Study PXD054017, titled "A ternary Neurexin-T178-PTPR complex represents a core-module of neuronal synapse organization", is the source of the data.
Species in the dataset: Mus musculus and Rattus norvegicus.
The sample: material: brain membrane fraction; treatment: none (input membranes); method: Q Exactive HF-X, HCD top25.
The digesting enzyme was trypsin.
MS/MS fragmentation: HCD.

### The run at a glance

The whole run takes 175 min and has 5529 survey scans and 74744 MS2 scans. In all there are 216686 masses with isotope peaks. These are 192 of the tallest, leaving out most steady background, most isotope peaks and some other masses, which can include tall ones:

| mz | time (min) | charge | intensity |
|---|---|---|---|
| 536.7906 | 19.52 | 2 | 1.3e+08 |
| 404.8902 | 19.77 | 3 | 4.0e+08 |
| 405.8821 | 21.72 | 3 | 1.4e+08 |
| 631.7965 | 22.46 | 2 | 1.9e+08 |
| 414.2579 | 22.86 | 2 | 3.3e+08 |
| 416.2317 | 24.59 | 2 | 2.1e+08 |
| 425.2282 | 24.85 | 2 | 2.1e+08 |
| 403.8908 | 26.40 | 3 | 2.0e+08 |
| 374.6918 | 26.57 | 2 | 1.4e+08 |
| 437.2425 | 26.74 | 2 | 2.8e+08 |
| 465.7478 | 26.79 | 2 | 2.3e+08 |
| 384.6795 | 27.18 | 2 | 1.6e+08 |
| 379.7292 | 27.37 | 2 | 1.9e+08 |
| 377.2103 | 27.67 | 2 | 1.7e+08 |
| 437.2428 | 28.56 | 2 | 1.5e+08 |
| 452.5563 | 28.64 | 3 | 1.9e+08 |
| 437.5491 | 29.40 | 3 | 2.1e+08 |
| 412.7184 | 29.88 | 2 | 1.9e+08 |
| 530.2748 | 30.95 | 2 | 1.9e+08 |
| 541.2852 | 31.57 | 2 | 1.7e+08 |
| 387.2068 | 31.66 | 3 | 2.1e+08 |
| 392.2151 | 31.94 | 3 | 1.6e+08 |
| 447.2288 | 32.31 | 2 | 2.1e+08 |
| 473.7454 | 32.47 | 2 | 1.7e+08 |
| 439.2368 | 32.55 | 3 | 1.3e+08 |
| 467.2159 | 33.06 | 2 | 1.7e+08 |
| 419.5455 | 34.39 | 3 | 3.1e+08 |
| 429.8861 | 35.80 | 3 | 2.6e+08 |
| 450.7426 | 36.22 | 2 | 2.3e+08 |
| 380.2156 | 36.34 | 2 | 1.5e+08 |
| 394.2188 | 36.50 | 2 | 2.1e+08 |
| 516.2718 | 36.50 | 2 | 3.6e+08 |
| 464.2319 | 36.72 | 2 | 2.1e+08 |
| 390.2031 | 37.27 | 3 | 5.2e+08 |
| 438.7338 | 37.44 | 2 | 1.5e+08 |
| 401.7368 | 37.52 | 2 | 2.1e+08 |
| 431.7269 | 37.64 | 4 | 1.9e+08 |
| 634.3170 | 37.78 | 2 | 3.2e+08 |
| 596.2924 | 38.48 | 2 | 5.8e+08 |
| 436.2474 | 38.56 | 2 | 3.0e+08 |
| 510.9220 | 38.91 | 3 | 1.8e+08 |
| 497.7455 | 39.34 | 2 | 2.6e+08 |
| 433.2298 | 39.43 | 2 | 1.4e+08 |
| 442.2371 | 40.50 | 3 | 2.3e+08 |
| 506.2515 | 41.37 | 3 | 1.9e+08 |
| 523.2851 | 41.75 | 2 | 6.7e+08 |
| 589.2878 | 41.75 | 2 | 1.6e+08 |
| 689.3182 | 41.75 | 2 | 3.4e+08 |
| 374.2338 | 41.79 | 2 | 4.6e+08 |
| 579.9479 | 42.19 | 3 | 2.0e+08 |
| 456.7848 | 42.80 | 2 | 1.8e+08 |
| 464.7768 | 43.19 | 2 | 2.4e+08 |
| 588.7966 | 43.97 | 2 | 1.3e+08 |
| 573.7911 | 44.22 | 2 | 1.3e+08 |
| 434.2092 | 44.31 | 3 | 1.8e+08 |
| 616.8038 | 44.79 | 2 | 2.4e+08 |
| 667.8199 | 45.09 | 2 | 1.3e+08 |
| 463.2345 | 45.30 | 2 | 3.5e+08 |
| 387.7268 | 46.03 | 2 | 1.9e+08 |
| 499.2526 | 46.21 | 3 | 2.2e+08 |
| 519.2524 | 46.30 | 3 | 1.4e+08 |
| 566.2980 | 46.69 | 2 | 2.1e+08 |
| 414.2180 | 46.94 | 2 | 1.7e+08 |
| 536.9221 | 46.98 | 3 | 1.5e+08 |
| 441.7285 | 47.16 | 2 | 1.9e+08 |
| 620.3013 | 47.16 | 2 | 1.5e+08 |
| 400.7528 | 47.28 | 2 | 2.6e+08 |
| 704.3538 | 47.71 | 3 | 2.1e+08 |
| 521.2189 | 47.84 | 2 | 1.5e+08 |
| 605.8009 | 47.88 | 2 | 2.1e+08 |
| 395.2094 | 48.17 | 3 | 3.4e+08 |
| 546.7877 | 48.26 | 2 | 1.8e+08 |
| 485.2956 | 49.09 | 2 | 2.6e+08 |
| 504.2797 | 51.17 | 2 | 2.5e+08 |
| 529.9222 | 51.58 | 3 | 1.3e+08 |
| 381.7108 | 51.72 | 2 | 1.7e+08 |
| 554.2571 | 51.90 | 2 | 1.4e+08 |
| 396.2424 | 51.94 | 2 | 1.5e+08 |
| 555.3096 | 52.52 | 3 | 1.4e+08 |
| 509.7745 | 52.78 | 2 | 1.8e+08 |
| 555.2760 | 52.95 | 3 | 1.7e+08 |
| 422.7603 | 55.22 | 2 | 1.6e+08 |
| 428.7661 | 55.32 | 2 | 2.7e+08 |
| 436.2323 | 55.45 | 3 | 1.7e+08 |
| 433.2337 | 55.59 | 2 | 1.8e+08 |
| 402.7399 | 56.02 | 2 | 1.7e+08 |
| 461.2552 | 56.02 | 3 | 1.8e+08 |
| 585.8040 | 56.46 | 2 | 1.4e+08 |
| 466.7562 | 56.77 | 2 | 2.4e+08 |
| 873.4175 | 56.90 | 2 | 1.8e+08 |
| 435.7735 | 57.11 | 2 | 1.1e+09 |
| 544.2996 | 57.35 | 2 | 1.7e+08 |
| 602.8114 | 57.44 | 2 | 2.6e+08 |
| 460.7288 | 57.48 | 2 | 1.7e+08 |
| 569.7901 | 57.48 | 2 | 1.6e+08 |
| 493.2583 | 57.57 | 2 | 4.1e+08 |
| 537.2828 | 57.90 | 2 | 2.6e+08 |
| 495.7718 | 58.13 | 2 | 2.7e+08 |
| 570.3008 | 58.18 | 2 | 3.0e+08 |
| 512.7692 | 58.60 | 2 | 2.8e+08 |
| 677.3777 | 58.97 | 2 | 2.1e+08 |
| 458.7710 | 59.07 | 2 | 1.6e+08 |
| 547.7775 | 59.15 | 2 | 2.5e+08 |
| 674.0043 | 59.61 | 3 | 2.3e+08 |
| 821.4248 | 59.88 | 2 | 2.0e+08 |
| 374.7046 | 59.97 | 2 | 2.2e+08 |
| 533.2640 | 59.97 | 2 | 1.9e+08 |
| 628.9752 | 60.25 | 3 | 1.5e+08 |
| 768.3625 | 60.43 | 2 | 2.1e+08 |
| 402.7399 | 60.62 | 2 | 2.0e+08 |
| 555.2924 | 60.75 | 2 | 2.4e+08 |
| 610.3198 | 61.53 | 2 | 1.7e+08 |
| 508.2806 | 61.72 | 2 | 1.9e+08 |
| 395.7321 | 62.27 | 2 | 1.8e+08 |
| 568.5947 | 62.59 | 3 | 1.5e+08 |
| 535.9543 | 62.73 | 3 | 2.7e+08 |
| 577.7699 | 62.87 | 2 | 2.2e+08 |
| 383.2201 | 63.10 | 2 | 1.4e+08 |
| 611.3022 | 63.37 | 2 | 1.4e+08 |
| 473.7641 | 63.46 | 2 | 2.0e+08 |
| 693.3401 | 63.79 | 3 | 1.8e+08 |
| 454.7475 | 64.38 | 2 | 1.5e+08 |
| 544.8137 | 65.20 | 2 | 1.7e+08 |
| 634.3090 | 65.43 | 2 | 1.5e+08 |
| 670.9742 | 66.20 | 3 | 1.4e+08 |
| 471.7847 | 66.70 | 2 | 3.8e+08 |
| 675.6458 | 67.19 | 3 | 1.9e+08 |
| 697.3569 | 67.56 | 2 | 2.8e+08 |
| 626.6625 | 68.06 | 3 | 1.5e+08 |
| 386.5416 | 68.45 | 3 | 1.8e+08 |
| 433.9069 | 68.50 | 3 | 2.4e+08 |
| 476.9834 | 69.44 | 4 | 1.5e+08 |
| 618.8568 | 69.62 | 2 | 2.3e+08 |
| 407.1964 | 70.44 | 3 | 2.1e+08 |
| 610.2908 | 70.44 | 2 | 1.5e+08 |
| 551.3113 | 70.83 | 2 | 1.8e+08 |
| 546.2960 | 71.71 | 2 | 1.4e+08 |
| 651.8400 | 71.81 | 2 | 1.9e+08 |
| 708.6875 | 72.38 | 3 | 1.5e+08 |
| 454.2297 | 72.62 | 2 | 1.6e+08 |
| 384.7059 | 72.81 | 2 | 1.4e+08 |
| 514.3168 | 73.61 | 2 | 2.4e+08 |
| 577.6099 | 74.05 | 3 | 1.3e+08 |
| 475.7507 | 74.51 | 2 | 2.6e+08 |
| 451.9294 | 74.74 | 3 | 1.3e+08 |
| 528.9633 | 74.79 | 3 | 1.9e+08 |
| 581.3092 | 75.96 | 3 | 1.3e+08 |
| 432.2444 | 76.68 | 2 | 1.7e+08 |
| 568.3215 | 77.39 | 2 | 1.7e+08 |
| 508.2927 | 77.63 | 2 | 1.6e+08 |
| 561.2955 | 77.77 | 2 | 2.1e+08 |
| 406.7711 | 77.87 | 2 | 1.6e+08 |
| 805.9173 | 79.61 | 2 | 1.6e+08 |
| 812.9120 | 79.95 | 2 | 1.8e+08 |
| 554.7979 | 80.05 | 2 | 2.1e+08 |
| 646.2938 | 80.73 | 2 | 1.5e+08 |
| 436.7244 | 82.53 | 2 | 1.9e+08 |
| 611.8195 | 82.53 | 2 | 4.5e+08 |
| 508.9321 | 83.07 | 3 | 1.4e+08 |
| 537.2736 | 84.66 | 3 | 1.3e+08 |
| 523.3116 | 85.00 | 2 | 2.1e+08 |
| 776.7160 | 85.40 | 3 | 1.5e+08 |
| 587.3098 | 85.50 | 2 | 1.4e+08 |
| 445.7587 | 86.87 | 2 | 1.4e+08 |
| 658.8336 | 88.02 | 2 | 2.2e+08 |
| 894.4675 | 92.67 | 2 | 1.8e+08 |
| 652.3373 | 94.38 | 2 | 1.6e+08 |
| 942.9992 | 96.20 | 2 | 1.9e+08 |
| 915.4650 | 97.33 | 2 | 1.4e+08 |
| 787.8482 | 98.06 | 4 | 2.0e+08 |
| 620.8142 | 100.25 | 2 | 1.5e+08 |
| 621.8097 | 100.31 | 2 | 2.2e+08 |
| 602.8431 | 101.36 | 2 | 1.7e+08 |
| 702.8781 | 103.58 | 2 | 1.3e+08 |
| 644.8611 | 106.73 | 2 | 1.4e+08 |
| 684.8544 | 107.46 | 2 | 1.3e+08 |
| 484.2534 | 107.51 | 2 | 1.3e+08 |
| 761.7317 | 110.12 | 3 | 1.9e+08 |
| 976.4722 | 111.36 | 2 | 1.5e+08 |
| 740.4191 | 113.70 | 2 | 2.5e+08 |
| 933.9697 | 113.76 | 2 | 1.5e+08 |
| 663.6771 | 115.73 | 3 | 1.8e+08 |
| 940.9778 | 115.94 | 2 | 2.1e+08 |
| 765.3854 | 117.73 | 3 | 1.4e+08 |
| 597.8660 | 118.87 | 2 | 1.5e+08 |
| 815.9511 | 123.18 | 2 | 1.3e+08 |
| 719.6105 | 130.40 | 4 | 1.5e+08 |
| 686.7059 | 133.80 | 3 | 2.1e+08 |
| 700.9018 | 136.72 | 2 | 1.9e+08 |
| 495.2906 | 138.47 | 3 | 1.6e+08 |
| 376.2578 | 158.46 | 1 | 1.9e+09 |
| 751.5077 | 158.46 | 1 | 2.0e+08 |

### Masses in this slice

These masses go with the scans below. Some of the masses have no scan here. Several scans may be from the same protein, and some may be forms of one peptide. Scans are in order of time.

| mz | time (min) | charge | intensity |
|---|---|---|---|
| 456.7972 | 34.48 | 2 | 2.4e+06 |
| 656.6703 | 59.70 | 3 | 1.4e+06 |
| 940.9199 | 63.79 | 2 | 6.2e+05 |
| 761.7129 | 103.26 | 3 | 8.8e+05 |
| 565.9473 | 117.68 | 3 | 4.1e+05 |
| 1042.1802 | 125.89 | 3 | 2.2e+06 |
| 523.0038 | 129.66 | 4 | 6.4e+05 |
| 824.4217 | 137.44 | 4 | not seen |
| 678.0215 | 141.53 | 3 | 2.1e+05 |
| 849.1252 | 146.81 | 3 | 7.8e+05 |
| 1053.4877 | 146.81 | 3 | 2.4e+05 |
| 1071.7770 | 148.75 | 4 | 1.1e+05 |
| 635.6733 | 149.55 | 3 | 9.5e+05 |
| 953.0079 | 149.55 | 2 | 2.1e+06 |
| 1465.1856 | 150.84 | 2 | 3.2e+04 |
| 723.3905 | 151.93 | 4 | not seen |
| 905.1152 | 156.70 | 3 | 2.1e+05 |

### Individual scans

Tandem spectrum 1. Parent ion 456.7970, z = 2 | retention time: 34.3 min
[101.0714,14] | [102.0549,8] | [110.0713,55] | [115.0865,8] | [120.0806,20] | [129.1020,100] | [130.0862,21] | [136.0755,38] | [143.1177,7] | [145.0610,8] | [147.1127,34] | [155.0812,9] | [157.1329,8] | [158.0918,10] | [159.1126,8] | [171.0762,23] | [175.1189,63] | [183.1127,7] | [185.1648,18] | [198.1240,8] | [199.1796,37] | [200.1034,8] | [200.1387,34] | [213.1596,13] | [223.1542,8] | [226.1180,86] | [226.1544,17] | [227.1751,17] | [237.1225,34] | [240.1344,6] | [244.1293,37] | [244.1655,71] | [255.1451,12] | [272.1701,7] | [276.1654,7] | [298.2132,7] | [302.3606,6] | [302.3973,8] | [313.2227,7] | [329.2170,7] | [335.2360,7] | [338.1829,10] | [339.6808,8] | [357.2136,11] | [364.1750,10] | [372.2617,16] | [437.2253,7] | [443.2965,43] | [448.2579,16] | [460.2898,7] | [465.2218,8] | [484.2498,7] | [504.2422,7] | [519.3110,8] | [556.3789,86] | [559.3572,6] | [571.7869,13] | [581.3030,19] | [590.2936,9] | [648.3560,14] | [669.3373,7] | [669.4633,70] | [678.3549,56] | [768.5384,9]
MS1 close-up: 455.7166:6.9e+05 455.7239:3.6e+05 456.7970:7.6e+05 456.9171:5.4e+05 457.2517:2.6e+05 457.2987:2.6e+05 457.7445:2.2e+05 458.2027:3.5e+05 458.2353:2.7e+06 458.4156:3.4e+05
Suggested sequence: GSVLLAKPK, high, 99%
Protein: Dedicator of cytokinesis 9 (Dock9, E9QMR2)
Annotation: 129.1020: y1-H2O; 556.3789: y5; 226.1180: b3-H2O; 244.1655: y2; 669.4633: y6; 443.2965: y4; 244.1293: b3; 147.1127: y1; 130.0862: y1-NH3; 226.1544: y2-H2O; 372.2617: y3; 357.2136: b4; 768.5384: y7; 145.0610: b2; 298.2132: int LLA; 335.2360: y6++; 329.2170: a4; 313.2227: int LAK

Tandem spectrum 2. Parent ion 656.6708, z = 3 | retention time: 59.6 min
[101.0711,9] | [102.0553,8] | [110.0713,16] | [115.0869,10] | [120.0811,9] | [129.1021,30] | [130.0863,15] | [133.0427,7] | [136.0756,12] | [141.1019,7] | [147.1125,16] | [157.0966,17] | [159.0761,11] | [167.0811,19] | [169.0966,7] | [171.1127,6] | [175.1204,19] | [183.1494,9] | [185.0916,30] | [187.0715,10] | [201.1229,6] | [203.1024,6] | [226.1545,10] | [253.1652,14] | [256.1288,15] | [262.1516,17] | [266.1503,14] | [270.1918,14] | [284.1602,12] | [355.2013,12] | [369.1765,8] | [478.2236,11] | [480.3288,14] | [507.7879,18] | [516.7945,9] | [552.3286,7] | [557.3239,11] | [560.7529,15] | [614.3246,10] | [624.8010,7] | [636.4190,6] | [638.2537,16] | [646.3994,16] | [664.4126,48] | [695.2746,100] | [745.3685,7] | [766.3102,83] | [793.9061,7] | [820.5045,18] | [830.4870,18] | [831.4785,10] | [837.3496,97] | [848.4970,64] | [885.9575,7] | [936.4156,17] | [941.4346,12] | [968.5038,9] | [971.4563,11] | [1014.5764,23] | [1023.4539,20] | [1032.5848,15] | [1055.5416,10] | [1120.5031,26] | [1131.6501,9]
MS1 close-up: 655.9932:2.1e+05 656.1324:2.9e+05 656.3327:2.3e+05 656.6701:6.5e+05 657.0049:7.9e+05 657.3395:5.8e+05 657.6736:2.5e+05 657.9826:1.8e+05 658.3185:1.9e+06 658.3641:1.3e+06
Suggested sequence: LRPLPSPSPSVAAGC(cam)SESR, high, 99%
Protein: Potassium/sodium hyperpolarization-activated cyclic nucleotide-gated channel 4 (Hcn4, O70507)
Annotation: 695.2746: y6; 837.3496: y8; 766.3102: y7; 848.4970: b8; 664.4126: b6; 185.0916: int PS; 1120.5031: y11; 1014.5764: b10-H2O; 1023.4539: y10; 167.0811: int PS-H2O; 175.1204: y1; 820.5045: a8; 507.7879: b10-H2O++; 830.4870: b8-H2O; 262.1516: y2; 936.4156: y9; 157.0966: int PS-CO; 638.2537: y5; 646.3994: b6-H2O; 560.7529: y11++; 1032.5848: b10; 253.1652: b2-NH3; 266.1503: int PSV-H2O; 270.1918: b2; 480.3288: b4; 355.2013: int PSVA; 284.1602: int PSV; 478.2236: y4; 557.3239: b11-H2O++; 831.4785: b8-NH3; 516.7945: b10++; 1131.6501: b11; 102.0553: E immonium; 369.1765: int PSPS; 133.0427: C(cam) immonium; 636.4190: a6; 171.1127: int VA

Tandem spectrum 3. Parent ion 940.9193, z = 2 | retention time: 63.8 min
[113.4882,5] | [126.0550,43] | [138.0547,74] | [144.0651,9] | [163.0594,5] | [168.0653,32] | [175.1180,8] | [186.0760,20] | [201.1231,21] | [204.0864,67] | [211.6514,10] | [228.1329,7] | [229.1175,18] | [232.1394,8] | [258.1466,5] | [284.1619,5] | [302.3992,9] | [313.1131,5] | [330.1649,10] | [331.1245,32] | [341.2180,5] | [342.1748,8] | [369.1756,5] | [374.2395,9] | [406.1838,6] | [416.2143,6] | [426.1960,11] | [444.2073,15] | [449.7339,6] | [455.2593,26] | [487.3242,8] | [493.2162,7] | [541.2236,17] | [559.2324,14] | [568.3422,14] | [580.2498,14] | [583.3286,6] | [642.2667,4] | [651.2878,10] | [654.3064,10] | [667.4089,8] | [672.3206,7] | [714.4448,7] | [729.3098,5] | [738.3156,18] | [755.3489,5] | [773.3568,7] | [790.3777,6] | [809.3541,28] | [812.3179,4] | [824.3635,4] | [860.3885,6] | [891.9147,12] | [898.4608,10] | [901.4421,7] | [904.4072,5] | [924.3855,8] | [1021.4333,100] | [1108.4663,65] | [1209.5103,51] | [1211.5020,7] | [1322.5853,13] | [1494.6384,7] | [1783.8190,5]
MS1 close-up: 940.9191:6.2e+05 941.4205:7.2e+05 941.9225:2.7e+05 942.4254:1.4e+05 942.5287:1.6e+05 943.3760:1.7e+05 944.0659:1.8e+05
Suggested sequence: DLTGGDLTSPDASASSC(pam)GR, fairly high, 90%
Protein: Neurabin-1 (Ppp1r9a, H3BJD6)
Annotation: 1021.4333: y10; 1108.4663: y11; 1209.5103: y12; 331.1245: int TGGD; 809.3541: y8; 201.1231: a2; 229.1175: b2; 738.3156: y7; 541.2236: b6-H2O; 444.2073: b5; 559.2324: b6; 580.2498: y5; 1322.5853: y13; 426.1960: b5-H2O; 654.3064: b7-H2O; 330.1649: b3; 651.2878: y6; 924.3855: y9; 232.1394: y2; 175.1180: y1; 493.2162: y4; 672.3206: b7; 1494.6384: y15; 773.3568: b8; 416.2143: a5; 406.1838: y3; 860.3885: b9; 755.3489: b8-H2O; 369.1756: b4-H2O

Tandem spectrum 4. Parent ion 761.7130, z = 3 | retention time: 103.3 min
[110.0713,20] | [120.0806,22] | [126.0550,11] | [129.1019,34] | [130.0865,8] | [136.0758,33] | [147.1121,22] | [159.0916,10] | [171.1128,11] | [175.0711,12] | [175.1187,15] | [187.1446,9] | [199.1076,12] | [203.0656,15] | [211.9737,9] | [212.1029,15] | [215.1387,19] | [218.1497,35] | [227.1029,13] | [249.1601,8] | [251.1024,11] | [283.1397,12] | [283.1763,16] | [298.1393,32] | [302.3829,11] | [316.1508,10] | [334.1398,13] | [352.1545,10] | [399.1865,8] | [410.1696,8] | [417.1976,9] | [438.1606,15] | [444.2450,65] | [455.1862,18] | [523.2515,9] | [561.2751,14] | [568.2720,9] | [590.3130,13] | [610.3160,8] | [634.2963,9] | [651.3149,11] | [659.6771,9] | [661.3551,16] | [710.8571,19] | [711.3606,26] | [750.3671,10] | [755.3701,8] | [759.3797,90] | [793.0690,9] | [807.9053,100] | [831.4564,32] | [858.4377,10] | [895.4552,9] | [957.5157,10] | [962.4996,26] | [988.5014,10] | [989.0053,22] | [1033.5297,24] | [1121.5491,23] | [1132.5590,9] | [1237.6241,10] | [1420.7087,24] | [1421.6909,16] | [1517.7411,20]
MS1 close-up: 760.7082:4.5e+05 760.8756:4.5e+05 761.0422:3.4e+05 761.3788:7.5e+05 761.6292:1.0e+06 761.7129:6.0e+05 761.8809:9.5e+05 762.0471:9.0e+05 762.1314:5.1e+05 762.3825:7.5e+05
Suggested sequence: DGPNALTPPPTTPEWVKFC(cam)R, fairly high, 90%
Protein: Sodium/potassium-transporting ATPase subunit alpha-3 (Atp1a3, Q6PIC6) (or a close relative)
Annotation: 807.9053: y13++; 759.3797: y12++; 711.3606: y11++ 13C; 1420.7087: y11; 1121.5491: y8; 120.0806: F immonium; 1517.7411: y12; 710.8571: y11++; 455.1862: b5; 1421.6909: y11 13C; 438.1606: b5-NH3; 175.1187: y1; 561.2751: y8++; 283.1397: int PNA; 651.3149: b7-H2O; 858.4377: y14++; 750.3671: y12-H2O++; 159.0916: W immonium; 895.4552: y6; 568.2720: b6; 610.3160: y4

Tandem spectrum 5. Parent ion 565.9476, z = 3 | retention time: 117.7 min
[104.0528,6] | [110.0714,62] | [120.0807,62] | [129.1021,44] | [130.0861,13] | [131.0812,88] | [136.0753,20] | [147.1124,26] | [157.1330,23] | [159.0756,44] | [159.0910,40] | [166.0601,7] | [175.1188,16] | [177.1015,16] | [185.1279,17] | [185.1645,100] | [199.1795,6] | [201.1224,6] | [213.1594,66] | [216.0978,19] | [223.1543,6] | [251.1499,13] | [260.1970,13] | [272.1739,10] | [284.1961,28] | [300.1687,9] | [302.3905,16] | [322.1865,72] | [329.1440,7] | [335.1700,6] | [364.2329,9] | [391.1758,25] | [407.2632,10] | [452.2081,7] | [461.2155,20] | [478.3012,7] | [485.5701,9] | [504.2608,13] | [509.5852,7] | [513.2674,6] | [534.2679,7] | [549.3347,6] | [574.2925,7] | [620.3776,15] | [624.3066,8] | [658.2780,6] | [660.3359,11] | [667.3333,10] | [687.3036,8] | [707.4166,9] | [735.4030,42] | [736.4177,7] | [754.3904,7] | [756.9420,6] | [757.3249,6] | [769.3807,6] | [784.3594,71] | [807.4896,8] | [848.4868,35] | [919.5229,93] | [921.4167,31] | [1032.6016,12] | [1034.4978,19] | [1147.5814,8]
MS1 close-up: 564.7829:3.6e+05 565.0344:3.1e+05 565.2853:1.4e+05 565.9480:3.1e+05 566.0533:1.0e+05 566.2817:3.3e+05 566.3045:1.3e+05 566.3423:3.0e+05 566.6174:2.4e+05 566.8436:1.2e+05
Suggested sequence: SAGFWIIHPYSDFR, high, 99%
Protein: Potassium/sodium hyperpolarization-activated cyclic nucleotide-gated channel 4 (Hcn4, O70507)
Annotation: 131.0812: a2; 322.1865: y2; 784.3594: y6; 120.0807: F immonium; 110.0714: H immonium; 159.0756: b2; 159.0910: W immonium; 921.4167: y7; 391.1758: int GFW; 136.0753: Y immonium; 461.2155: y7++; 216.0978: b3; 1034.4978: y8; 175.1188: y1; 504.2608: int GFWI; 251.1499: int IH; 667.3333: y10++; 272.1739: int WI-CO; 300.1687: int WI; 364.2329: int IIH; 1147.5814: y9; 687.3036: y5; 574.2925: y9++; 452.2081: y7-H2O++; 223.1543: int IH-CO; 769.3807: y12++

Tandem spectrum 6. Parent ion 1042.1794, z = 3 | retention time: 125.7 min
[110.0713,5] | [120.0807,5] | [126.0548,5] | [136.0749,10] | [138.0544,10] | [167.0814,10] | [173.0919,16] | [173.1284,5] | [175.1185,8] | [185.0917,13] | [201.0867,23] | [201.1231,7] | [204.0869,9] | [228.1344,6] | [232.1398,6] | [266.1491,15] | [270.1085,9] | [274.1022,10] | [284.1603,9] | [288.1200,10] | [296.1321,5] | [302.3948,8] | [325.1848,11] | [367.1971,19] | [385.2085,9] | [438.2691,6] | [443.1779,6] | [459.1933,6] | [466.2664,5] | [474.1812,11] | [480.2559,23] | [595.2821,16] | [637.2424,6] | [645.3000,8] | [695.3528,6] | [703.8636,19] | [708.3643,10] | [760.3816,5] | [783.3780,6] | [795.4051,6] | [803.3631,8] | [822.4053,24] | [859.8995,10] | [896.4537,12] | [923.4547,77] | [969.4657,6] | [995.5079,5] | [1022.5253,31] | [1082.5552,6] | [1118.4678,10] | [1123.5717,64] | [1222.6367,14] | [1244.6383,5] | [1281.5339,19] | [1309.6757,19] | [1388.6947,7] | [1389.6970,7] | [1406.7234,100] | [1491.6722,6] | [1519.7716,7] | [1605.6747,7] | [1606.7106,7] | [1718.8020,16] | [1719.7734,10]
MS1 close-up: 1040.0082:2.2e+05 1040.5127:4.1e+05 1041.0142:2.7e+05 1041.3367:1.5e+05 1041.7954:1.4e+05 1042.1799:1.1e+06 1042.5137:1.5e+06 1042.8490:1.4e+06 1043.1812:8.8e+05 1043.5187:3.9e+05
Suggested sequence: AESADYSVTGHYPLNLPSVTVTNLDTFGR, high, 99%
Protein: Neurabin-1 (Ppp1r9a, H3BJD6)
Annotation: 1406.7234: y13; 923.4547: y8; 1123.5717: y10; 1022.5253: y9; 822.4053: y7; 480.2559: y4; 201.0867: b2; 703.8636: y13++; 1281.5339: b12; 1309.6757: y12; 1718.8020: b16; 173.0919: a2; 595.2821: y5; 266.1491: int PSV-H2O; 1222.6367: y11; 185.0917: int PS; 325.1848: int PLN; 474.1812: b5; 1118.4678: b11; 136.0749: Y immonium; 859.8995: b16++; 274.1022: int SAD; 708.3643: y6; 167.0814: int PS-H2O; 288.1200: b3; 385.2085: int PSVT; 270.1085: b3-H2O; 284.1603: int PSV; 175.1185: y1; 803.3631: b15++; 1389.6970: y13-NH3; 201.1231: int VT; 1388.6947: y13-H2O; 695.3528: y13-NH3++; 438.2691: int PLNL; 228.1344: int LN; 459.1933: int TGHY; 1491.6722: b14; 232.1398: y2; 637.2424: b6; 173.1284: int VT-CO; 296.1321: int TGH; 110.0713: H immonium; 1244.6383: y23++; 995.5079: y18-NH3++; 120.0807: F immonium

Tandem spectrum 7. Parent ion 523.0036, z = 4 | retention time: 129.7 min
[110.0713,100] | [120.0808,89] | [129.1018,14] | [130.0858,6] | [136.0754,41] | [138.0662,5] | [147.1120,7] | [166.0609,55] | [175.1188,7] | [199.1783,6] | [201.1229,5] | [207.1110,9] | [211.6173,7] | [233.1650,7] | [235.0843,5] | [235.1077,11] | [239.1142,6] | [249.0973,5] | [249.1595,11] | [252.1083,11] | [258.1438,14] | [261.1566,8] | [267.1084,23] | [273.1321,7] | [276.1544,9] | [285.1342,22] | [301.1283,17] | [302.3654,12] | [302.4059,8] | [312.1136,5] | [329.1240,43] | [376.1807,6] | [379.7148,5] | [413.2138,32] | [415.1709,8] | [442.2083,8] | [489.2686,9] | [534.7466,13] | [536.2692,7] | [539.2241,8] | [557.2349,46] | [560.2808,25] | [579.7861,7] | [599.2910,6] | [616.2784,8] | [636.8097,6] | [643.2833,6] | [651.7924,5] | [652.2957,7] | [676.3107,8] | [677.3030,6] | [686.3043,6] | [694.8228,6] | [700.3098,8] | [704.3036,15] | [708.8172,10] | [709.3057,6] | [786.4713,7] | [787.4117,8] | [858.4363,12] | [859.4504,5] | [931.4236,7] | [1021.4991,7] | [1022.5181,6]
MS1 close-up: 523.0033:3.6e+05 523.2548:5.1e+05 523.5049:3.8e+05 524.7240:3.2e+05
Suggested sequence: (fo)-HYLDFINHYANLFHEK, medium, 80%
Protein: Cytoplasmic dynein 1 heavy chain 1 (Dync1h1, Q9JHU4), if the peptide is right
Annotation: 110.0713: H immonium; 120.0808: F immonium; 166.0609: b1; 557.2349: b4; 329.1240: b2; 136.0754: Y immonium; 413.2138: y3; 560.2808: y4; 267.1084: int HE; 285.1342: int FH; 301.1283: a2; 704.3036: b5; 129.1018: y1-H2O; 258.1438: y2-H2O; 534.7466: b8++; 858.4363: y7; 252.1083: int NH; 235.1077: int YA; 708.8172: b11++; 489.2686: int LDFI; 207.1110: y3++; 276.1544: y2; 676.3107: a5; 539.2241: b4-H2O; 442.2083: b3; 700.3098: b11-NH3++; 616.2784: b9++; 787.4117: y6; 261.1566: int FI; 415.1709: int NHY; 1021.4991: y8; 147.1120: y1; 652.2957: b10++ 13C; 931.4236: b7; 579.7861: y9++; 233.1650: int FI-CO; 636.8097: y10++; 677.3030: a5 13C; 239.1142: int HE-CO; 1022.5181: y8 13C; 376.1807: int LDF; 643.2833: b10-NH3++; 130.0858: y1-NH3; 651.7924: b10++; 138.0662: a1; 249.0973: int HE-H2O; 859.4504: y7 13C

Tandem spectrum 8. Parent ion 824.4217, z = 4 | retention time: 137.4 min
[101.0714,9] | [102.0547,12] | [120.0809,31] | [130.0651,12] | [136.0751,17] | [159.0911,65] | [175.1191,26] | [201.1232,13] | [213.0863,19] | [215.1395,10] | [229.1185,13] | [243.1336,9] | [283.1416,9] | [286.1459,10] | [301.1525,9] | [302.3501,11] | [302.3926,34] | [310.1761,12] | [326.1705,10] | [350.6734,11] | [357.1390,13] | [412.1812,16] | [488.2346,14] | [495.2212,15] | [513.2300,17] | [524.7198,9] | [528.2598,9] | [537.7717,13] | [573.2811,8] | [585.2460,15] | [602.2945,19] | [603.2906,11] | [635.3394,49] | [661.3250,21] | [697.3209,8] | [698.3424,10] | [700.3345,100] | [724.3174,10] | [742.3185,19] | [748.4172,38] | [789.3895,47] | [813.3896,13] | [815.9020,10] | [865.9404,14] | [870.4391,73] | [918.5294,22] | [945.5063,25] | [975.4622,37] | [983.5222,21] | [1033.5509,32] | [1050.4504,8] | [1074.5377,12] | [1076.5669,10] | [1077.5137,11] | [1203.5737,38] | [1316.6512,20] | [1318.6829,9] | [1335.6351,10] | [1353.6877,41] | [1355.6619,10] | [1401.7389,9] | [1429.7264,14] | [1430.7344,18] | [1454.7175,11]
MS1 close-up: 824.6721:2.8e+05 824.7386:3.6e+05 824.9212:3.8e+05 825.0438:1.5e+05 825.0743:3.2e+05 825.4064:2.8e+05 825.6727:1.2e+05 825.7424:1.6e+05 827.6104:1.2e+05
Suggested sequence: REEFVQWVELLPDAQTPSWLGLPNNAER, high, 99%
Protein: Cytoplasmic dynein 1 heavy chain 1 (Dync1h1, Q9JHU4)
Annotation: 700.3345: y6; 870.4391: y8; 159.0911: W immonium; 789.3895: b6; 1353.6877: y12; 1203.5737: b9; 975.4622: b7; 120.0809: F immonium; 175.1191: y1; 661.3250: b5; 983.5222: y9; 1316.6512: b10; 602.2945: b9++; 213.0863: int PD; 1430.7344: b11 13C; 513.2300: int PDAQT; 412.1812: int PDAQ; 1429.7264: b11; 488.2346: b7++; 201.1232: int VE-CO; 229.1185: int VE; 537.7717: b8++; 1074.5377: b8; 102.0547: E immonium; 350.6734: y6++; 1454.7175: y13; 603.2906: y5; 215.1395: int EL-CO; 326.1705: int LPD; 286.1459: b2; 1335.6351: y12-H2O; 283.1416: int AQT-H2O; 301.1525: int AQT; 101.0714: Q immonium; 1401.7389: a11; 243.1336: int EL

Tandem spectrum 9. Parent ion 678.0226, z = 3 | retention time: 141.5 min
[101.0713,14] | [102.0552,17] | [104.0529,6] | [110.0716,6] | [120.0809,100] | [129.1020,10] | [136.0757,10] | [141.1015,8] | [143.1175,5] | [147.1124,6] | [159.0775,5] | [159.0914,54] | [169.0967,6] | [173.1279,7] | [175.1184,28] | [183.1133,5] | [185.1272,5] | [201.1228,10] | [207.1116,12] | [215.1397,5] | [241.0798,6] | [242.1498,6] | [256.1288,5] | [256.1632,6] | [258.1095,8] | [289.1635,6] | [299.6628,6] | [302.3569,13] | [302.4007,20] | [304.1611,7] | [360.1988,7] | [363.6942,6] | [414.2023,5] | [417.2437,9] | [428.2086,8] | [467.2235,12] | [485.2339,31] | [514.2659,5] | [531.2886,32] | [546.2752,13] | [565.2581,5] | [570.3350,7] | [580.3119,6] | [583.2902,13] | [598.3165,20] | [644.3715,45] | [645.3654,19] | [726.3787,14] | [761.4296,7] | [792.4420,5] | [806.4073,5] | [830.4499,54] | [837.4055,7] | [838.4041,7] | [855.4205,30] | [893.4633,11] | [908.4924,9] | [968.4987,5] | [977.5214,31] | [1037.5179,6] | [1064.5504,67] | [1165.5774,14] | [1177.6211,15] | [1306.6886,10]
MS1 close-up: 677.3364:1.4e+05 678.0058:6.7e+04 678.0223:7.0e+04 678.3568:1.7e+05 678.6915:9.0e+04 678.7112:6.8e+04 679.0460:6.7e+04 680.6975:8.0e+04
Suggested sequence: PASGTALQEISFWLNLER, high, 99%
Protein: Cytoplasmic dynein 1 heavy chain 1 (Dync1h1, Q9JHU4)
Annotation: 120.0809: F immonium; 1064.5504: y8; 159.0914: W immonium; 830.4499: y6; 644.3715: y5; 531.2886: y4; 485.2339: b6; 977.5214: y7; 855.4205: b9; 175.1184: y1; 598.3165: b7; 645.3654: y5 13C; 102.0552: E immonium; 1177.6211: y9; 101.0713: Q immonium; 726.3787: b8; 467.2235: b6-H2O; 1306.6886: y10; 201.1228: int IS; 417.2437: y3; 258.1095: int QE; 141.1015: a2; 304.1611: y2; 173.1279: int IS-CO; 838.4041: b9-H2O 13C; 837.4055: b9-H2O; 580.3119: b7-H2O; 169.0967: b2; 242.1498: int LQ; 1037.5179: b11-H2O; 159.0775: int AS; 514.2659: y4-NH3; 185.1272: int AL; 414.2023: b5; 256.1288: b3; 183.1133: int IS-H2O; 968.4987: b10

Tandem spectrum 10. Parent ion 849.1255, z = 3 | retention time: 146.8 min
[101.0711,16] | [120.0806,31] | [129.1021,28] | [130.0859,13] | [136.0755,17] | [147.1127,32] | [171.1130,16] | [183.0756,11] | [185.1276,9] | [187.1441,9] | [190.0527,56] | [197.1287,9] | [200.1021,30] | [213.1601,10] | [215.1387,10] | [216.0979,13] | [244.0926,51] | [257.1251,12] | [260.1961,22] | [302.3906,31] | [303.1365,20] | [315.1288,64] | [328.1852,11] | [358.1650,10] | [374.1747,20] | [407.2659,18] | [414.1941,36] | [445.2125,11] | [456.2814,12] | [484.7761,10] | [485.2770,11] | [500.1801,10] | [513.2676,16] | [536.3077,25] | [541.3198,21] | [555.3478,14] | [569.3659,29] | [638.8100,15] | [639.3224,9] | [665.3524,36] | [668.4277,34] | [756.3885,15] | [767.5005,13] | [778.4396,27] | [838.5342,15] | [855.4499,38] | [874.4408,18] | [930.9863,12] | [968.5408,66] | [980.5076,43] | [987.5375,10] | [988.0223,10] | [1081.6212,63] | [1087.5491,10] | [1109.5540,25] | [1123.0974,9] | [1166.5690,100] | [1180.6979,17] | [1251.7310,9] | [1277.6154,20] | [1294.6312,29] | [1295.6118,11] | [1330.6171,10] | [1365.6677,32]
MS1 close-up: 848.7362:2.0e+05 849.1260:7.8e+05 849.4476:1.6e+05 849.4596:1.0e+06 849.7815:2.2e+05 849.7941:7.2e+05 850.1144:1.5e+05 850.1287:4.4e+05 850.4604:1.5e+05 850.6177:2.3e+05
Suggested sequence: NEAVVKDVLLVAQGEMALEEFLK, high, 99%
Protein: Cytoplasmic dynein 1 heavy chain 1 (Dync1h1, Q9JHU4)
Annotation: 1166.5690: y10; 968.5408: b9; 315.1288: b3; 1081.6212: b10; 244.0926: b2; 980.5076: y8; 855.4499: b8; 665.3524: y5; 414.1941: b4; 1365.6677: y12; 147.1127: y1; 120.0806: F immonium; 200.1021: int AQ; 1294.6312: y11; 129.1021: y1-H2O; 778.4396: y6; 1109.5540: y9; 536.3077: y4; 260.1961: y2; 541.3198: b10++; 1277.6154: y11-NH3; 407.2659: y3; 1180.6979: b11; 101.0711: Q immonium; 513.2676: b5; 171.1130: int AV; 638.8100: y11-H2O++; 756.3885: b7; 130.0859: y1-NH3; 216.0979: a2; 456.2814: int KDVL; 257.1251: int AQG; 445.2125: int EMAL; 328.1852: int DVL; 485.2770: a5; 484.7761: b9++; 213.1601: int VL; 185.1276: int AL; 1251.7310: b12; 639.3224: y11-H2O++ 13C

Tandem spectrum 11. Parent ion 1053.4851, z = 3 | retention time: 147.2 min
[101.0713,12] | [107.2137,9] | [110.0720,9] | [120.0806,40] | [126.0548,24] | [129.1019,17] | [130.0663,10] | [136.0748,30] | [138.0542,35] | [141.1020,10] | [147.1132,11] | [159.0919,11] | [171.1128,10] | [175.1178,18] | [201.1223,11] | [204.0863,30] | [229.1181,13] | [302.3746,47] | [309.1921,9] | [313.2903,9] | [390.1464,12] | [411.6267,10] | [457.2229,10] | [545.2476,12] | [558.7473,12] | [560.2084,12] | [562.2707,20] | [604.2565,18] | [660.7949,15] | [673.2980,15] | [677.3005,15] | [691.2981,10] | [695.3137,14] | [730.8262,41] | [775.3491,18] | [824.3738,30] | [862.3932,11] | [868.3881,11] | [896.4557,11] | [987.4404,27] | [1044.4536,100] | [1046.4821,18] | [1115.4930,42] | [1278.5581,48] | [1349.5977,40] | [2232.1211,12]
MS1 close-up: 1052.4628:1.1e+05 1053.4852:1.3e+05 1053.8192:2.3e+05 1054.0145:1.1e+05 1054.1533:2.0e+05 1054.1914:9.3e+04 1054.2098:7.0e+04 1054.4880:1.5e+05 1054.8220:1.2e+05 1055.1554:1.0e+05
Suggested sequence: NQM(ox)STIAGDC(cam)LLSAAFIAYAGYFDQQMR, fairly high, 90%
Protein: Cytoplasmic dynein 1 heavy chain 1 (Dync1h1, Q9JHU4)
Annotation: 1044.4536: y8; 1278.5581: y10; 1115.4930: y9; 1349.5977: y11; 120.0806: F immonium; 136.0748: Y immonium; 824.3738: y6; 987.4404: y7; 562.2707: y4; 175.1178: y1; 673.2980: b6-H2O; 677.3005: y5; 545.2476: y4-NH3; 101.0713: Q immonium; 390.1464: b3; 560.2084: b5-H2O; 201.1223: int LS; 691.2981: b6

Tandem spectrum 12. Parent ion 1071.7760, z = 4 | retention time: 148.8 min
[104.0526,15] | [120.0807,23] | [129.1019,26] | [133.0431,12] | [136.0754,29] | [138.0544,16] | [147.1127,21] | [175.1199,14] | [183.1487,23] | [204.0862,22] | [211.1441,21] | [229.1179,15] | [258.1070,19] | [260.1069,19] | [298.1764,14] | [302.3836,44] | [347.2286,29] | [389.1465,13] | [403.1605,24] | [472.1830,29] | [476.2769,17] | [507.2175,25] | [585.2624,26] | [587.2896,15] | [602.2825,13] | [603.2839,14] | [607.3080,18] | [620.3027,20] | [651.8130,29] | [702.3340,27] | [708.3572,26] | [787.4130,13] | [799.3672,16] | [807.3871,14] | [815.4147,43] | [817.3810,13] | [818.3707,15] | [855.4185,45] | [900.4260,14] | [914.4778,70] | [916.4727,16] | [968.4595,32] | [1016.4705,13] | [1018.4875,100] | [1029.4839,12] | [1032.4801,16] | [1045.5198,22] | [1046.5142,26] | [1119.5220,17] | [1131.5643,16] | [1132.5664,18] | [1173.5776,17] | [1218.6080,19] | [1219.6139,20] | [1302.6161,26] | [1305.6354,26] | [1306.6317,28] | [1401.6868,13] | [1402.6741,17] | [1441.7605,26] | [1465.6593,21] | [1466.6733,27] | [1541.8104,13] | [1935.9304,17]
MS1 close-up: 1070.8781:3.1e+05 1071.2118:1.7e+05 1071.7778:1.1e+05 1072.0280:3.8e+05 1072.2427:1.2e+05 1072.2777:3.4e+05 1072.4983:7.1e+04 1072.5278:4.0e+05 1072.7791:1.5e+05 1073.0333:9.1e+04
Suggested sequence: KVEETDIVMQEVETVSQQYLPLSTAC(cam)SSIYFTMESLK, high, 99%
Protein: Cytoplasmic dynein 1 heavy chain 1 (Dync1h1, Q9JHU4)
Annotation: 1018.4875: y8; 914.4778: b8; 855.4185: y7; 815.4147: b7; 136.0754: Y immonium; 651.8130: b11++; 347.2286: y3; 1306.6317: y11 13C; 702.3340: b6; 1466.6733: y12 13C; 1305.6354: y11; 708.3572: y6; 129.1019: y1-H2O; 1302.6161: b11; 1046.5142: b9 13C; 507.2175: int SQQY; 120.0807: F immonium; 1045.5198: b9; 147.1127: y1; 1465.6593: y12; 211.1441: b2-NH3; 1219.6139: y10 13C; 258.1070: int QE; 1218.6080: y10; 260.1069: int MQ; 607.3080: y5; 1132.5664: y9 13C; 476.2769: y4; 1402.6741: b12 13C; 1173.5776: b10; 1131.5643: y9; 229.1179: int VE; 104.0526: M immonium; 298.1764: int PLS; 807.3871: b14-H2O++; 900.4260: b16-H2O++; 1401.6868: b12; 787.4130: a7; 389.1465: int MQE; 133.0431: C(cam) immonium

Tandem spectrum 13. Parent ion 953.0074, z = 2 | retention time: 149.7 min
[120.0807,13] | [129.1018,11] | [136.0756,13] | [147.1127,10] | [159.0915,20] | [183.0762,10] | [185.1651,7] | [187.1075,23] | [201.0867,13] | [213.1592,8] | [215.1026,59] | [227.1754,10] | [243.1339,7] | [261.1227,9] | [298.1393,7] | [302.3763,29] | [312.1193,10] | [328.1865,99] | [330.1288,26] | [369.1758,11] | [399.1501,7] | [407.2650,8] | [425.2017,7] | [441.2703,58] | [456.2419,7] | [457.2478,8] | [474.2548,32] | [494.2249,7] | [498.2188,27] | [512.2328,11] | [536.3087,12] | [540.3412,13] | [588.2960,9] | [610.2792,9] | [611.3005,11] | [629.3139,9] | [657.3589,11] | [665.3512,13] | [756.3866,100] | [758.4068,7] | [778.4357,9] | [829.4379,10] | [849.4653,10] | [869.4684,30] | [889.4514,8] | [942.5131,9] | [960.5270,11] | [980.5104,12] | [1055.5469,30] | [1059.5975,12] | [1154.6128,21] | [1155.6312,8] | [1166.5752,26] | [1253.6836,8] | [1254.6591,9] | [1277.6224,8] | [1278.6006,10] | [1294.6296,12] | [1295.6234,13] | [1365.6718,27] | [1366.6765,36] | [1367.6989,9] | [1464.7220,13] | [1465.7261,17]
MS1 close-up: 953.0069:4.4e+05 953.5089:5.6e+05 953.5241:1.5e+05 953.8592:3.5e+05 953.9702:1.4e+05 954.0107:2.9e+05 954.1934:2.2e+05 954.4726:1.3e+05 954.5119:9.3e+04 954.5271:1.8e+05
Against scan 10, the neutral mass is about 640.35 Da lighter. Shared peaks include that scan's y3, y4, y5, y6, y8, y10, y11 and y12. Shifted by that mass: scan 10's b8 to 215.1026 (b2 here), b9 to 328.1865 (b3 here), b10 to 441.2703 (b4 here), b11 to 540.3412 (b5 here).
Suggested sequence: DVLLVAQGEMALEEFLK, high, 99%
Protein: Cytoplasmic dynein 1 heavy chain 1 (Dync1h1, Q9JHU4)
Annotation: 328.1865: b3; 215.1026: b2; 441.2703: b4; 1366.6765: y12 13C; 1365.6718: y12; 1166.5752: y10; 187.1075: a2; 1295.6234: y11 13C; 540.3412: b5; 665.3512: y5; 120.0807: F immonium; 980.5104: y8; 536.3087: y4; 1294.6296: y11; 129.1018: y1-H2O; 147.1127: y1; 849.4653: y7; 778.4357: y6; 1367.6989: y12 13C2; 407.2650: y3

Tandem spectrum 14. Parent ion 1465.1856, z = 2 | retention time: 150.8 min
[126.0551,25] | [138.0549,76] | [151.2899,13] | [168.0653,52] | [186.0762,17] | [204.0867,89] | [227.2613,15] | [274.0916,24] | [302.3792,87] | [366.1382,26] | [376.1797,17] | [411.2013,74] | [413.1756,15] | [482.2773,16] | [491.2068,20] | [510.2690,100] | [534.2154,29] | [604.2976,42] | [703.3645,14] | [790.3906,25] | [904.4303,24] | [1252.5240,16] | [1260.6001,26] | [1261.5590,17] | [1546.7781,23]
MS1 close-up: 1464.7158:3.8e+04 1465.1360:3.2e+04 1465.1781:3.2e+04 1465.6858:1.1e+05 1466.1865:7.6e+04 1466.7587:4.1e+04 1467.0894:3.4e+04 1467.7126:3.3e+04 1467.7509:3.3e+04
Suggested sequence: (pyro)-QWIVFDGDVDPEWVENLNSVLDDNK, fairly high, 90%
Protein: Cytoplasmic dynein 1 heavy chain 1 (Dync1h1, Q9JHU4)
Annotation: 510.2690: b4; 411.2013: b3; 1260.6001: y11; 790.3906: y7; 904.4303: y8; 491.2068: y4; 376.1797: y3; 482.2773: a4; 413.1756: int PEW; 703.3645: y6

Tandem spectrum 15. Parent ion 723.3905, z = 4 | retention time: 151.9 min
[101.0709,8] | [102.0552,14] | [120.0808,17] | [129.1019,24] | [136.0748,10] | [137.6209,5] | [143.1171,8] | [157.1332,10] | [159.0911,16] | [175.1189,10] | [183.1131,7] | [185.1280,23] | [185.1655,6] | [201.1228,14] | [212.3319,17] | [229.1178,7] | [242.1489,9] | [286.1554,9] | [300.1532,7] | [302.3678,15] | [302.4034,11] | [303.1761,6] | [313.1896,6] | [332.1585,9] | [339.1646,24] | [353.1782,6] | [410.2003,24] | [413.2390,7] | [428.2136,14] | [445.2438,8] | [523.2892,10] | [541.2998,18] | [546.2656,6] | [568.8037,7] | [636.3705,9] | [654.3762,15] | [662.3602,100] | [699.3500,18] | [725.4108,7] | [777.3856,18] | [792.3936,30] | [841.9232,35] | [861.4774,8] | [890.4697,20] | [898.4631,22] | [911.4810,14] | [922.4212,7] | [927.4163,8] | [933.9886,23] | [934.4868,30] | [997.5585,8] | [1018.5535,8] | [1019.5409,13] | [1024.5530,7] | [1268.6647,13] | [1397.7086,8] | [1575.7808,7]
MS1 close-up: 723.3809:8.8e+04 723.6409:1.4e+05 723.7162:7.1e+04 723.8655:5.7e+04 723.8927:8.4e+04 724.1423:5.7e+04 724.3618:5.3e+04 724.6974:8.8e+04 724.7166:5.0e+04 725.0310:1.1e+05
Suggested sequence: EVQALIAEGIALVWESYKLDPYVQR, high, 99%
Protein: Cytoplasmic dynein 1 heavy chain 1 (Dync1h1, Q9JHU4)
Annotation: 662.3602: y5; 841.9232: y13++; 934.4868: y15++ 13C; 792.3936: y12++; 410.2003: b4-H2O; 339.1646: b3-H2O; 185.1280: int AL; 933.9886: y15++; 898.4631: y14++; 890.4697: y7; 777.3856: y6; 699.3500: y11++; 541.2998: b5; 159.0911: W immonium; 654.3762: b6; 911.4810: b9; 102.0552: a1; 428.2136: b4; 201.1228: a2; 1268.6647: y10; 523.2892: b5-H2O; 157.1332: int AL-CO; 175.1189: y1; 136.0748: Y immonium; 636.3705: b6-H2O; 286.1554: y2-NH3; 242.1489: int GIA; 101.0709: Q immonium; 1018.5535: y8; 1397.7086: y11; 300.1532: int EGI; 1024.5530: b10; 725.4108: b7; 229.1178: b2; 313.1896: int QAL; 303.1761: y2

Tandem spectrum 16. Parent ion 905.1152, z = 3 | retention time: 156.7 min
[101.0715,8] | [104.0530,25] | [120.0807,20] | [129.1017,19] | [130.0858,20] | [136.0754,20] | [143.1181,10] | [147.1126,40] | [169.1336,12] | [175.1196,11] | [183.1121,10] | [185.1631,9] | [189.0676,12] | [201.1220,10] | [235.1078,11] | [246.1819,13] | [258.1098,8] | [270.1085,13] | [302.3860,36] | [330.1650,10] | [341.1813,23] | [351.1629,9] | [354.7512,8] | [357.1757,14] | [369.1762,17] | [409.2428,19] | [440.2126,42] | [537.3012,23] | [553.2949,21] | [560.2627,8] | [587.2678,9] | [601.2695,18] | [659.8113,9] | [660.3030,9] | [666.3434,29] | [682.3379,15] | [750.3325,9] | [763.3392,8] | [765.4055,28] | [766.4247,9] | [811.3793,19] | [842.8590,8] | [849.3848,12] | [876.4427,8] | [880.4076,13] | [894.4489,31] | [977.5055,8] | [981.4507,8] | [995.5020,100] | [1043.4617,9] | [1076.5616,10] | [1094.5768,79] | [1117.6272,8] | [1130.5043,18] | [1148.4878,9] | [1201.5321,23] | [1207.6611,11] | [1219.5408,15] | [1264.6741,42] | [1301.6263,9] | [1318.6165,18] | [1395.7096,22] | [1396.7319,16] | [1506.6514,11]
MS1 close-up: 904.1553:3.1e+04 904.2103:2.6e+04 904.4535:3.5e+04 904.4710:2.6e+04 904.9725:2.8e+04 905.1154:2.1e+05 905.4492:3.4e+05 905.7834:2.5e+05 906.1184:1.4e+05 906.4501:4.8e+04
Suggested sequence: DGPVALEESYSAVMGIVTEVEQYVK, high, 99%
Protein: Cytoplasmic dynein 1 heavy chain 1 (Dync1h1, Q9JHU4)
Annotation: 995.5020: y8; 1094.5768: y9; 440.2126: b5; 1264.6741: y11; 147.1126: y1; 894.4489: y7; 666.3434: y5; 765.4055: y6; 104.0530: M immonium; 1201.5321: b12-H2O; 537.3012: y4; 341.1813: a4; 1395.7096: y12; 553.2949: b6; 130.0858: y1-NH3; 136.0754: Y immonium; 811.3793: b8; 129.1017: y1-H2O; 409.2428: y3; 1130.5043: b11-H2O; 1318.6165: b13; 369.1762: b4; 1396.7319: y12 13C; 1219.5408: b12; 682.3379: b7; 357.1757: int VEQ; 880.4076: b9-H2O; 270.1085: b3; 246.1819: y2; 189.0676: int MG; 1207.6611: y10; 1506.6514: b15; 330.1650: int VTE; 1076.5616: y9-H2O; 201.1220: int VT; 183.1121: int VT-H2O; 1043.4617: b10-H2O; 351.1629: b4-H2O; 876.4427: y7-H2O; 258.1098: int EQ; 101.0715: Q immonium

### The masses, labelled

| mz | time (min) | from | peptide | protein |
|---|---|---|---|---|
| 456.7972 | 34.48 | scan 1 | GSVLLAKPK | Dock9 |
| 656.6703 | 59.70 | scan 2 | LRPLPSPSPSVAAGC(cam)SESR | Hcn4 |
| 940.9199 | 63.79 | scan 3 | DLTGGDLTSPDASASSC(pam)GR | Ppp1r9a |
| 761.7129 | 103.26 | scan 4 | DGPNALTPPPTTPEWVKFC(cam)R | Atp1a3 (or a close relative) |
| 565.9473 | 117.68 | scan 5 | SAGFWIIHPYSDFR | Hcn4 |
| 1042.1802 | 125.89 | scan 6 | AESADYSVTGHYPLNLPSVTVTNLDTFGR | Ppp1r9a |
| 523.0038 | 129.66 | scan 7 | (fo)-HYLDFINHYANLFHEK (uncertain) | Dync1h1, if the peptide is right |
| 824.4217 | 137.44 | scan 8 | REEFVQWVELLPDAQTPSWLGLPNNAER | Dync1h1 |
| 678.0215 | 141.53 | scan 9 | PASGTALQEISFWLNLER | Dync1h1 |
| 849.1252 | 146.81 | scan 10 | NEAVVKDVLLVAQGEMALEEFLK | Dync1h1 |
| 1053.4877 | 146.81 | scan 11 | NQM(ox)STIAGDC(cam)LLSAAFIAYAGYFDQQMR | Dync1h1 |
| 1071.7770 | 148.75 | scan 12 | KVEETDIVMQEVETVSQQYLPLSTAC(cam)SSIYFTMESLK | Dync1h1 |
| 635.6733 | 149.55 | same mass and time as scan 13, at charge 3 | DVLLVAQGEMALEEFLK | Dync1h1 |
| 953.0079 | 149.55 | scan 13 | DVLLVAQGEMALEEFLK | Dync1h1 |
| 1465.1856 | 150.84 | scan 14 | (pyro)-QWIVFDGDVDPEWVENLNSVLDDNK | Dync1h1 |
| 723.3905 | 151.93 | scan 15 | EVQALIAEGIALVWESYKLDPYVQR | Dync1h1 |
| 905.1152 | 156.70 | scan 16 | DGPVALEESYSAVMGIVTEVEQYVK | Dync1h1 |

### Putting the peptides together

- Scans 2 and 5: 2 peptides of Potassium/sodium hyperpolarization-activated cyclic nucleotide-gated channel 4 (Hcn4, O70507). These scans cover residues 50-68 and 249-262 of its 1201 residues.
- Scans 3 and 6: 2 peptides of Neurabin-1 (Ppp1r9a, H3BJD6). These scans cover residues 223-251 and 364-382 of its 1292 residues.
- Scans 8, 9, 10, 11, 12, 13, 14, 15 and 16: 9 peptides of Cytoplasmic dynein 1 heavy chain 1 (Dync1h1, Q9JHU4). These scans cover residues 264-281, 809-833, 1026-1050, 1440-1462, 2297-2321, 3496-3523, 3781-3817 and 4300-4327 of its 4644 residues. Scan 7 may belong here too.